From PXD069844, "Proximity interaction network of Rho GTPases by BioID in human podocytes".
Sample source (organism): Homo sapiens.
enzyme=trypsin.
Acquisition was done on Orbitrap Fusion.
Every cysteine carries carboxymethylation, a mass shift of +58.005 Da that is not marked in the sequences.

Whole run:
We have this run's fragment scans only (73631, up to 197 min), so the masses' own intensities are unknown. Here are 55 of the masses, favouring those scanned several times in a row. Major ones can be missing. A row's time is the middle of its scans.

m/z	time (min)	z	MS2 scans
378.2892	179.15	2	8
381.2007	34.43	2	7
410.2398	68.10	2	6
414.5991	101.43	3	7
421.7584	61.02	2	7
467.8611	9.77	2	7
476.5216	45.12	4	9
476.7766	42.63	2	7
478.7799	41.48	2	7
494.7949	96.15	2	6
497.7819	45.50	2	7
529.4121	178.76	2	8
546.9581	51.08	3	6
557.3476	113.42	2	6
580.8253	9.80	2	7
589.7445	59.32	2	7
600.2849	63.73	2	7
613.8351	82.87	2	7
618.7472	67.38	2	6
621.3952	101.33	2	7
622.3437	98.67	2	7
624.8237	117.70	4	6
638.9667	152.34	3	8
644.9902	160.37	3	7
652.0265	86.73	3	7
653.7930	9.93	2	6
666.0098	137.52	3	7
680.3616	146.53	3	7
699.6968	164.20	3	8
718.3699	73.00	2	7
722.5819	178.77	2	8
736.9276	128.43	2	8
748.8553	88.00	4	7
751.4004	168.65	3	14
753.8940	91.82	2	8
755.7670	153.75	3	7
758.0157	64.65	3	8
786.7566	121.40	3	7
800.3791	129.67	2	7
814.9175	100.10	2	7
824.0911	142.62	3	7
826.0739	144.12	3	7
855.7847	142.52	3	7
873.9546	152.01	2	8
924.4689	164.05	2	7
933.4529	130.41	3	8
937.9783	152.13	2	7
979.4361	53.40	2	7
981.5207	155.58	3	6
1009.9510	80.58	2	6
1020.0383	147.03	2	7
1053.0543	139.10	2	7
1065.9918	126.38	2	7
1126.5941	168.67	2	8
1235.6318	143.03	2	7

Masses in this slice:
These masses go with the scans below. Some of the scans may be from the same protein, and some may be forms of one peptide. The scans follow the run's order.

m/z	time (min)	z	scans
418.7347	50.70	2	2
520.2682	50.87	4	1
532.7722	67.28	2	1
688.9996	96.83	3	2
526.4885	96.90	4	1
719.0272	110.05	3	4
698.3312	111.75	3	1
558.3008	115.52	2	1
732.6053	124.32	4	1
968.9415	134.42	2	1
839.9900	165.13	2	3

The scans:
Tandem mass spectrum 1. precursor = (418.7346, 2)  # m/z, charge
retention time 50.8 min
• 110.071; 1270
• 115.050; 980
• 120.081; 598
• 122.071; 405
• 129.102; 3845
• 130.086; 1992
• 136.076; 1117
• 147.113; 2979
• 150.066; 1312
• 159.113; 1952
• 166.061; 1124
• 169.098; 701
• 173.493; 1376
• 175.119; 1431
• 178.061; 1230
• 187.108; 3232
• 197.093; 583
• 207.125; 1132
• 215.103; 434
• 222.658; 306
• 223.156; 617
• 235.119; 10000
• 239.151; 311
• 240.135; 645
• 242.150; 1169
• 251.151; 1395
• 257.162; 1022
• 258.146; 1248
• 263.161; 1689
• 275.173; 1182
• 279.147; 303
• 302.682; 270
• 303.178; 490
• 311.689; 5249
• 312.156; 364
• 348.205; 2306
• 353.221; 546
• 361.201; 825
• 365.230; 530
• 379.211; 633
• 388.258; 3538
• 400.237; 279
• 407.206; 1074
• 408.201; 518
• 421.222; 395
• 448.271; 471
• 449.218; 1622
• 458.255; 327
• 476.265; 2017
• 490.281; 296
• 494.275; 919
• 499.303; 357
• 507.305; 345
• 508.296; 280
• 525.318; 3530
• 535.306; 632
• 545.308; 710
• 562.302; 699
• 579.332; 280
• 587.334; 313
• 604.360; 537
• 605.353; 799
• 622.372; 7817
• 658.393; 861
Assignments:
147.113 → y1
275.173 → y2
388.258 → y3
525.318 → y4
263.161 → y4++
622.372 → y5
311.689 → y5++
215.103 → b2
312.156 → b3
449.218 → b4
562.302 → b5
129.102 → y1-H2O
130.086 → y1-NH3
257.162 → y2-H2O
258.146 → y2-NH3
507.305 → y4-H2O
508.296 → y4-NH3
303.178 → y5-NH3++
197.093 → b2-H2O
187.108 → a2
421.222 → a4
207.125 → int. PH-CO
223.156 → int. HL-CO
235.119 → int. PH
242.150 → int. LQ
251.151 → int. HL
348.205 → int. PHL
379.211 → int. HLQ
476.265 → int. PHLQ
110.071 → immonium H
Peptide call: [Formyl]-SVPHLQK
Confidence in the match: 0.85
Source protein: Annexin A2 (ANXA2, P07355) (or a close relative)

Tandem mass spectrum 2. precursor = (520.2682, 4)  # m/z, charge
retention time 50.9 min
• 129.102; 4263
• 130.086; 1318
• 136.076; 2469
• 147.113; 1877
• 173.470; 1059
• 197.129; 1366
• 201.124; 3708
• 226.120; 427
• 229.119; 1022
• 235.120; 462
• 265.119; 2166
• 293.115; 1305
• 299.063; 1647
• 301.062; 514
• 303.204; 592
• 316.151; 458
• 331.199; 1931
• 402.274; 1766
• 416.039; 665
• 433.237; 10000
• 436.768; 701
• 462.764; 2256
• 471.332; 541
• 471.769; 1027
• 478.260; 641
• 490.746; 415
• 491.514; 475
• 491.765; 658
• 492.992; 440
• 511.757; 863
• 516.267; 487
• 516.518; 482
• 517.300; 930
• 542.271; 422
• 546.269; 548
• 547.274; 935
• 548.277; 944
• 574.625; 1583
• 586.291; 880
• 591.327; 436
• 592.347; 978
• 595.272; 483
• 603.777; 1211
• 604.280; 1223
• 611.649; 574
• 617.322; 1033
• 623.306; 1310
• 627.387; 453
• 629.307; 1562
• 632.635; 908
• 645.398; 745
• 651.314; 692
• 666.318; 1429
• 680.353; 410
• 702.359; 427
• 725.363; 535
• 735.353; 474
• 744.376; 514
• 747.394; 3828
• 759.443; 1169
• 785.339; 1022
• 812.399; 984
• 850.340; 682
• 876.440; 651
Assignments:
147.113 → y1
303.204 → y3
402.274 → y4
517.300 → y5
645.398 → y6
759.443 → y7
436.768 → y8++
744.376 → y13++
542.271 → y14+++
574.625 → y15+++
617.322 → y16+++
491.514 → y17++++
229.119 → b2
591.327 → b5
546.269 → b9++
603.777 → b10++
129.102 → y1-H2O
130.086 → y1-NH3
627.387 → y6-H2O
702.359 → b6-H2O
595.272 → b10-NH3++
651.314 → b11-H2O++
201.124 → a2
491.765 → y17++++ 13C
604.280 → b10++ 13C
Peptide call: DLKPHEDQQDINKDVGVK
Confidence in the match: 0.99
Source protein: Erbin (ERBIN, Q96RT1)

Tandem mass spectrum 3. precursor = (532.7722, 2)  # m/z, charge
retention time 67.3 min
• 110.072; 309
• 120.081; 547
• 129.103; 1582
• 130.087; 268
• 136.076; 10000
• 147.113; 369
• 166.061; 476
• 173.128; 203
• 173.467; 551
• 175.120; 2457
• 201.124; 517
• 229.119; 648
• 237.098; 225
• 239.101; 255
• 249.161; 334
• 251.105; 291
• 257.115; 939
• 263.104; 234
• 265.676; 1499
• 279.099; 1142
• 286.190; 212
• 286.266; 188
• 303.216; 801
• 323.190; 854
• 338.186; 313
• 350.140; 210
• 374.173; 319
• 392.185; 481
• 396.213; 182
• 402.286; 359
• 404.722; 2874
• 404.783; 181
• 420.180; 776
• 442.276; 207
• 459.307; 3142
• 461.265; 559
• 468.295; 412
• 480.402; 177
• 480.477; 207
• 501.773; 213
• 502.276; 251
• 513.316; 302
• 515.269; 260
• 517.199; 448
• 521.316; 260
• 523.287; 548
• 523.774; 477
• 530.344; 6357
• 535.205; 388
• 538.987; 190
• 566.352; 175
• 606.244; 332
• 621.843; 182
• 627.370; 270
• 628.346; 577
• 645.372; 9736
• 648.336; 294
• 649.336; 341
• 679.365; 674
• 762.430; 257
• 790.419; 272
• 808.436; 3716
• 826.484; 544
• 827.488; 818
Assignments:
175.120 → y1
303.216 → y2
402.286 → y3
459.307 → y4
530.344 → y5
265.676 → y5++
645.372 → y6
323.190 → y6++
808.436 → y7
404.722 → y7++
461.265 → y8++
257.115 → b2
420.180 → b3
535.205 → b4
606.244 → b5
286.190 → y2-NH3
442.276 → y4-NH3
513.316 → y5-NH3
628.346 → y6-NH3
790.419 → y7-H2O
239.101 → b2-H2O
517.199 → b4-H2O
229.119 → a2
392.185 → a3
523.774 → precursor-H2O++
251.105 → int. YD-CO
279.099 → int. YD
350.140 → int. YDA
136.076 → immonium Y
Peptide call: [Formyl]-DLYDAGVKR
Confidence in the match: 0.85
Source protein: Annexin A2 (ANXA2, P07355) (or a close relative)

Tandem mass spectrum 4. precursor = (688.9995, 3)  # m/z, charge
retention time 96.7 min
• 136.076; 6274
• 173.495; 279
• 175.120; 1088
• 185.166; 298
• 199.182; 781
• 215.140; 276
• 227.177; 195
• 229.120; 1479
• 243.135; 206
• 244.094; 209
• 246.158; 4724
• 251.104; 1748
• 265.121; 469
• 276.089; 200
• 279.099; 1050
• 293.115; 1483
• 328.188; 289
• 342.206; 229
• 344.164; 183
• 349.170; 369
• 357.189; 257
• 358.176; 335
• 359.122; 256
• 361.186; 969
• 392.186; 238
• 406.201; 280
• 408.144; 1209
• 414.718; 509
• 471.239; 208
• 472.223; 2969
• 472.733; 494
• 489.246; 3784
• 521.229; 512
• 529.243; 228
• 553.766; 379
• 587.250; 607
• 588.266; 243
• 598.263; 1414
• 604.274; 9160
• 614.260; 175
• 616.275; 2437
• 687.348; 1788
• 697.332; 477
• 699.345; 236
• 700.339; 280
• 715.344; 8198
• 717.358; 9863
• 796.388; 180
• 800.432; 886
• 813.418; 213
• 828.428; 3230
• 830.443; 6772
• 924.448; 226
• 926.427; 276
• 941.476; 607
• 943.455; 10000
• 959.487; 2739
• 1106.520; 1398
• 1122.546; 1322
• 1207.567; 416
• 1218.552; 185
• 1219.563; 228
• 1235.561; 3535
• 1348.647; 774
Assignments:
175.120 → y1
246.158 → y2
361.186 → y3
489.246 → y4
604.274 → y5
717.358 → y6
830.443 → y7
959.487 → y8
1122.546 → y9
357.189 → b3
472.223 → b4
529.243 → b5
265.121 → b5++
616.275 → b6
715.344 → b7
358.176 → b7++
828.428 → b8
414.718 → b8++
943.455 → b9
1106.520 → b10
553.766 → b10++
1235.561 → b11
1348.647 → b12
344.164 → y3-NH3
471.239 → y4-H2O
587.250 → y5-NH3
699.345 → y6-H2O
700.339 → y6-NH3
813.418 → y7-NH3
941.476 → y8-H2O
1219.563 → y10-H2O
598.263 → b6-H2O
697.332 → b7-H2O
349.170 → b7-H2O++
406.201 → b8-NH3++
926.427 → b9-NH3
1218.552 → b11-NH3
687.348 → a7
800.432 → a8
1207.567 → a11
199.182 → int. LI-CO
215.140 → int. EL-CO
227.177 → int. LI
229.120 → int. ID
243.135 → int. EL
244.094 → int. DQ
251.104 → int. DY-CO
279.099 → int. DY
293.115 → int. YE
328.188 → int. VID
342.206 → int. LID
359.122 → int. DQD
392.186 → int. IDY
408.144 → int. DYE
521.229 → int. IDYE
136.076 → immonium Y
Peptide call: RAEDGSVIDYELIDQDAR
Confidence in the match: 0.99
Source protein: Annexin A2 (ANXA2, P07355)

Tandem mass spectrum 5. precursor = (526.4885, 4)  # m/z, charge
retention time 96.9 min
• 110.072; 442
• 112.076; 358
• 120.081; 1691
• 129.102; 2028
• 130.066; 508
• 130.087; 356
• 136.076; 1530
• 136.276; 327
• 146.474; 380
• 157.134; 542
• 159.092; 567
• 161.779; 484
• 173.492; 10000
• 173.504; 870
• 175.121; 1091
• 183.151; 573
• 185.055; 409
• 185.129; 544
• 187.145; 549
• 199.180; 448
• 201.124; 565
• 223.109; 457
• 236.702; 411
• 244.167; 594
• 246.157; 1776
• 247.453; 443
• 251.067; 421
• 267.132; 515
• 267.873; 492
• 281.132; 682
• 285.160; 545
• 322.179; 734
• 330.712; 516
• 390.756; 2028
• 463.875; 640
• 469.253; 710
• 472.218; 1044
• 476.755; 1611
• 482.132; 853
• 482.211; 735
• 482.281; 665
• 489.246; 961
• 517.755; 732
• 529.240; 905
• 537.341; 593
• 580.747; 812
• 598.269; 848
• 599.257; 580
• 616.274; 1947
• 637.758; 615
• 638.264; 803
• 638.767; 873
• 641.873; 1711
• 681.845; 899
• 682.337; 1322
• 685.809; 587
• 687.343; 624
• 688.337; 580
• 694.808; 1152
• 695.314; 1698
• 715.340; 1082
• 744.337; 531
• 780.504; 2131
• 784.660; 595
Compared with scan 4, the neutral mass is about 37.95 Da heavier. The peaks in common include scan 4's b4, b5, b6, b7, y1, y2 and y4.
Assignments:
175.121 → y1
246.157 → y2
489.246 → y4
580.747 → y9++
638.264 → y10++
694.808 → y11++
744.337 → y12++
472.218 → b4
529.240 → b5
616.274 → b6
715.340 → b7
685.809 → y11-H2O++
598.269 → b6-H2O
687.343 → a7
136.076 → immonium Y
638.767 → y10++ 13C
695.314 → y11++ 13C
Peptide call: RAEDGSVIDYELIDQDAR + a calcium ion in place of two protons (+37.947 Da) (site open)
Confidence in the match: 0.90
Source protein: Annexin A2 (ANXA2, P07355)

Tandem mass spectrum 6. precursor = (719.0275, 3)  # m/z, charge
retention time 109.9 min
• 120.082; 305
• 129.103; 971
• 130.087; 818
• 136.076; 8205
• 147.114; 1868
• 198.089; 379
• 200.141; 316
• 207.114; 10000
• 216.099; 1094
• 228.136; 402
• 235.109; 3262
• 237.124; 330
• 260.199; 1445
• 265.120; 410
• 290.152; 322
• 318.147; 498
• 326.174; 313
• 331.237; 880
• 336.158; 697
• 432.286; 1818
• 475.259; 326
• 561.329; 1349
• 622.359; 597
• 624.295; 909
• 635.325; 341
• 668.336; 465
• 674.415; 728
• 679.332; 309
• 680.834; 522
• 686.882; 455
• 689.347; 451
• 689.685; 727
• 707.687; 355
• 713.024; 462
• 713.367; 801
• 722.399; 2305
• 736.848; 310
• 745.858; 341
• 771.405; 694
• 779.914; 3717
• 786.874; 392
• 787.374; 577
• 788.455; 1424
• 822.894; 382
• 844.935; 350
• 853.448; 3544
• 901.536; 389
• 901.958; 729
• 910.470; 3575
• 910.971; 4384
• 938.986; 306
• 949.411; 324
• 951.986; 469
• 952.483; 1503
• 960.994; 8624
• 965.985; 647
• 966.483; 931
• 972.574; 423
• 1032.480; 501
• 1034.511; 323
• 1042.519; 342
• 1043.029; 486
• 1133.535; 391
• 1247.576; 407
Assignments:
147.114 → y1
260.199 → y2
331.237 → y3
432.286 → y4
561.329 → y5
674.415 → y6
788.455 → y7
901.536 → y8
972.574 → y9
622.359 → y11++
686.882 → y12++
722.399 → y13++
779.914 → y14++
853.448 → y15++
910.470 → y16++
960.994 → y17++
1042.519 → y18++
235.109 → b2
336.158 → b3
129.103 → y1-H2O
130.087 → y1-NH3
771.405 → y14-NH3++
844.935 → y15-NH3++
901.958 → y16-NH3++
951.986 → y17-H2O++
952.483 → y17-NH3++
318.147 → b3-H2O
207.114 → a2
713.024 → precursor-H2O+++
198.089 → int. TN-H2O
200.141 → int. LN-CO
216.099 → int. TN
228.136 → int. LN
237.124 → int. YT-CO
265.120 → int. YT
120.082 → immonium F
136.076 → immonium Y
910.971 → y16++ 13C
1043.029 → y18++ 13C
Peptide call: AYTNFDAERDALNIETAIK
Confidence in the match: 0.99
Source protein: Annexin A2 (ANXA2, P07355) (or a close relative)

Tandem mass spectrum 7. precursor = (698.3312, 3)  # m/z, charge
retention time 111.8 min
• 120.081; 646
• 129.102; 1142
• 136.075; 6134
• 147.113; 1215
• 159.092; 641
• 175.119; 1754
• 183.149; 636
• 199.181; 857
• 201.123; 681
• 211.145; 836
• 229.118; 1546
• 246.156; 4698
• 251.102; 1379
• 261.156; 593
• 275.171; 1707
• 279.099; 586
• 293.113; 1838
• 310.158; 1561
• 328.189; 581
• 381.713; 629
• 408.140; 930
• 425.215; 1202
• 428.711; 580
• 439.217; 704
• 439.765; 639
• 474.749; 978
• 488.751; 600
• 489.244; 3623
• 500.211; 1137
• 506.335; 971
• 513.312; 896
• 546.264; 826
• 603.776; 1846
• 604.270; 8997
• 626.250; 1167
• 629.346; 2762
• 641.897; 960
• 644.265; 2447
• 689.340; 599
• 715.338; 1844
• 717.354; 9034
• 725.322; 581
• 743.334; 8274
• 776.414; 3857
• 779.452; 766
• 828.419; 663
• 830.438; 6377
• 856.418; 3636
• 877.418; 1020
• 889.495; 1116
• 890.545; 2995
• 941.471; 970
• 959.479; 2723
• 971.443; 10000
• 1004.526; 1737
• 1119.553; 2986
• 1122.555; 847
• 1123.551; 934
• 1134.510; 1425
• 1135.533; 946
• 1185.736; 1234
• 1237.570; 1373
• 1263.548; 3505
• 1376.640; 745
Compared with scan 4, the neutral mass is about 28.00 Da heavier. Recurring here: scan 4's y1, y2, y4, y5, y6, y7, y8 and y9. Moved by the same mass, divided by the ion's charge: scan 4's b4 to 500.211, b6 to 644.265, b7 to 743.334, b8 to 856.418, b8++ to 428.711.
Assignments:
175.119 → y1
246.156 → y2
489.244 → y4
604.270 → y5
717.354 → y6
830.438 → y7
959.479 → y8
1122.555 → y9
1237.570 → y10
500.211 → b4
644.265 → b6
743.334 → b7
856.418 → b8
428.711 → b8++
971.443 → b9
1134.510 → b10
1263.548 → b11
1376.640 → b12
941.471 → y8-H2O
626.250 → b6-H2O
725.322 → b7-H2O
715.338 → a7
828.419 → a8
201.123 → int. ID-CO
229.118 → int. ID
251.102 → int. DY-CO
279.099 → int. DY
293.113 → int. YE
328.189 → int. VID
408.140 → int. DYE
136.075 → immonium Y
1123.551 → y9 13C
Peptide call: [Formyl]-RAEDGSVIDYELIDQDAR
Confidence in the match: 0.75
Other contenders: RAEDGS[Formyl]VIDYELIDQDAR 0.05
The site of the modification is ambiguous.
Source protein: Annexin A2 (ANXA2, P07355), if the peptide is right

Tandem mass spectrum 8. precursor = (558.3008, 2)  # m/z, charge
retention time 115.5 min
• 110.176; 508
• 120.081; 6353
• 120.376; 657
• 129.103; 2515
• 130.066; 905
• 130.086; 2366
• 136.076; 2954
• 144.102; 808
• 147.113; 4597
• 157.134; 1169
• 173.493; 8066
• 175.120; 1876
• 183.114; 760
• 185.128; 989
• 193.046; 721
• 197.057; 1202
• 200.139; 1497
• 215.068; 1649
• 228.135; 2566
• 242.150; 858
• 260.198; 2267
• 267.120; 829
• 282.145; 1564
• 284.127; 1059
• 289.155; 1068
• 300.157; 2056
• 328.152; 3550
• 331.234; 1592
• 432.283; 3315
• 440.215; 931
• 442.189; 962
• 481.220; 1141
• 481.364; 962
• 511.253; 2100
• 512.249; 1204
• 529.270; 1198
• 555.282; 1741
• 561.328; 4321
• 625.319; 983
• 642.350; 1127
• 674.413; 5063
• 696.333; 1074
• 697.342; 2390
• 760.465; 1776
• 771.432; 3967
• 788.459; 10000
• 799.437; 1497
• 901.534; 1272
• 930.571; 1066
Relative to scan 6, the neutral mass is about 1039.47 Da lighter. The peaks in common include that scan's y1, y2, y3, y4, y5, y6, y7 and y8.
Assignments:
147.113 → y1
260.198 → y2
331.234 → y3
432.283 → y4
561.328 → y5
674.413 → y6
788.459 → y7
901.534 → y8
215.068 → b2
328.152 → b3
442.189 → b4
555.282 → b5
129.103 → y1-H2O
130.086 → y1-NH3
771.432 → y7-NH3
197.057 → b2-H2O
300.157 → a3
157.134 → int. AL-CO
185.128 → int. AL
200.139 → int. LN-CO
228.135 → int. LN
Peptide call: [Formyl]-DALNIETAIK
Confidence in the match: 0.85
Source protein: Annexin A2 (ANXA2, P07355) (or a close relative)

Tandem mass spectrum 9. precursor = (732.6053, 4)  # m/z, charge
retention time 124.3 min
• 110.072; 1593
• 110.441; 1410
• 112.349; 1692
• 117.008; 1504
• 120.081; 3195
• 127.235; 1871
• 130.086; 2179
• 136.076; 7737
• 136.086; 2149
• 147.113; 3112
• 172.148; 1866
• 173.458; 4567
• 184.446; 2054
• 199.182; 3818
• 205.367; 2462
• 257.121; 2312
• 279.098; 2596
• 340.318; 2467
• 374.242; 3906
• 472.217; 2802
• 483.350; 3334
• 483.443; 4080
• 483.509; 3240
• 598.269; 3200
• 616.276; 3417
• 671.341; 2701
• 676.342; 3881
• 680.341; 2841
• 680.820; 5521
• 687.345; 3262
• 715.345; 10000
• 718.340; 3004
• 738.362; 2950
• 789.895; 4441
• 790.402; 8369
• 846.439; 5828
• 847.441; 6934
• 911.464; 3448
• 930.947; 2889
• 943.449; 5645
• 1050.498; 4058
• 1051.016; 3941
Assignments:
147.113 → y1
374.242 → y4
789.895 → y14++
846.439 → y15++
472.217 → b4
616.276 → b6
715.345 → b7
943.449 → b9
130.086 → y1-NH3
687.345 → a7
136.076 → immonium Y
790.402 → y14++ 13C
Peptide call: RAEDGSVIDYELIDQDARDLYDAGVK via the M+1 peak
Confidence in the match: 0.70
Other contenders: RAEDGSVIDYELIDQ[Deamidated]DARDLYDAGVK 0.10
The extra dalton could be deamidation or an isotope peak.
Source protein: Annexin A2 (ANXA2, P07355), if the peptide is right

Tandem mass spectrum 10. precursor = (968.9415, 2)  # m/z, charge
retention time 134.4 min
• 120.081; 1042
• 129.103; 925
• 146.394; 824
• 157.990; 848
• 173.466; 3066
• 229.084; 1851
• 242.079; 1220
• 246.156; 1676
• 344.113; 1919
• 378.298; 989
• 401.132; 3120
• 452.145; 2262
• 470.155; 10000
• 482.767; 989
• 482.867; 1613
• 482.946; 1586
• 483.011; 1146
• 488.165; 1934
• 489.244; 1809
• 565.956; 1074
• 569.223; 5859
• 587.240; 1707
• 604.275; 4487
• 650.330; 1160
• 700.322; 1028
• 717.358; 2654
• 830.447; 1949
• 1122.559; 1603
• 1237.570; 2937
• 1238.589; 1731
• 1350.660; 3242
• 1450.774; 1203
Compared with scan 4, this peptide measures about 128.11 Da lighter. Recurring here: scan 4's y2, y4, y5, y6, y7 and y9. Moved by the same mass: scan 4's b3 to 229.084 (b2 here), b4 to 344.113 (b3 here), b5 to 401.132 (b4 here), b6 to 488.165 (b5 here), b7 to 587.240 (b6 here).
Assignments:
246.156 → y2
489.244 → y4
604.275 → y5
717.358 → y6
830.447 → y7
1122.559 → y9
1237.570 → y10
1350.660 → y11
229.084 → b2
344.113 → b3
401.132 → b4
488.165 → b5
587.240 → b6
700.322 → b7
470.155 → b5-H2O
569.223 → b6-H2O
Peptide call: [Formyl]-AEDGSVIDYELIDQDAR
Confidence in the match: 0.90
Source protein: Annexin A2 (ANXA2, P07355)

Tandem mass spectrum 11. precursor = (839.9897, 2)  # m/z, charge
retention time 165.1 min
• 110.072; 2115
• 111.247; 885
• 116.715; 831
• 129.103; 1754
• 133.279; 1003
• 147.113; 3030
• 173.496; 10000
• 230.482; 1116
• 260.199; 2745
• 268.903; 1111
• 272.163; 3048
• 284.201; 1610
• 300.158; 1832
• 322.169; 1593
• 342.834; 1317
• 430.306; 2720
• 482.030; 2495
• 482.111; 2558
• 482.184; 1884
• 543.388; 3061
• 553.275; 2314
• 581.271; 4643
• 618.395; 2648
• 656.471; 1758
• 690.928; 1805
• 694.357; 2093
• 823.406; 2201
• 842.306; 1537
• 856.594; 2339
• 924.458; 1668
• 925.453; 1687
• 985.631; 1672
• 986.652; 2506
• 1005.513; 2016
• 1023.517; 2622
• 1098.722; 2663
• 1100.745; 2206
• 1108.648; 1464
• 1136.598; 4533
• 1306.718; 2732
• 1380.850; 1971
Assignments:
147.113 → y1
260.199 → y2
430.306 → y4
543.388 → y5
656.471 → y6
856.594 → y8
985.631 → y9
1098.722 → y10
618.395 → y11++
300.158 → b3
581.271 → b6
694.357 → b7
823.406 → b8
924.458 → b9
1023.517 → b10
1136.598 → b11
1306.718 → b13
129.103 → y1-H2O
1005.513 → b10-H2O
272.163 → a3
553.275 → a6
284.201 → int. ILG
110.072 → immonium H
925.453 → b9 13C
Peptide call: [Formyl]-SALSGHLETVILGLLK
Confidence in the match: 0.70
Other contenders: S[Formyl]ALSGHLETVILGLLK 0.05; SALS[Formyl]GHLETVILGLLK 0.05
The site of the modification is ambiguous.
Source protein: Annexin A2 (ANXA2, P07355) (or a close relative)

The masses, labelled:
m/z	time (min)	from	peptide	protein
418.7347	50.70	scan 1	[Formyl]-SVPHLQK	ANXA2 (or a close relative)
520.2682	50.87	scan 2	DLKPHEDQQDINKDVGVK	ERBIN
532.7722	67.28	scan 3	[Formyl]-DLYDAGVKR	ANXA2 (or a close relative)
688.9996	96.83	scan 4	RAEDGSVIDYELIDQDAR	ANXA2
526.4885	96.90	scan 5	RAEDGSVIDYELIDQDAR with a calcium ion in place of two protons (+37.947 Da) (unlocalised)	ANXA2
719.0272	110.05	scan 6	AYTNFDAERDALNIETAIK	ANXA2 (or a close relative)
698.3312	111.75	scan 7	[Formyl]-RAEDGSVIDYELIDQDAR (uncertain)	ANXA2, if the peptide is right
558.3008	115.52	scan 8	[Formyl]-DALNIETAIK	ANXA2 (or a close relative)
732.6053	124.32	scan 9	RAEDGSVIDYELIDQDARDLYDAGVK via the M+1 peak (uncertain)	ANXA2, if the peptide is right
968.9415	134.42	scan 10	[Formyl]-AEDGSVIDYELIDQDAR	ANXA2
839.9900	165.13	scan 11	[Formyl]-SALSGHLETVILGLLK (site uncertain)	ANXA2 (or a close relative)

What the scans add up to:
- Scans 1, 3, 4, 5, 6, 8, 10 and 11: 7 peptides of Annexin A2 (ANXA2, P07355). These scans cover residues 29-47, 89-104, 179-205 and 221-227 of its 339 residues. 5 of the peptides could also come from a close relative. Scans 7 and 9 may belong here too.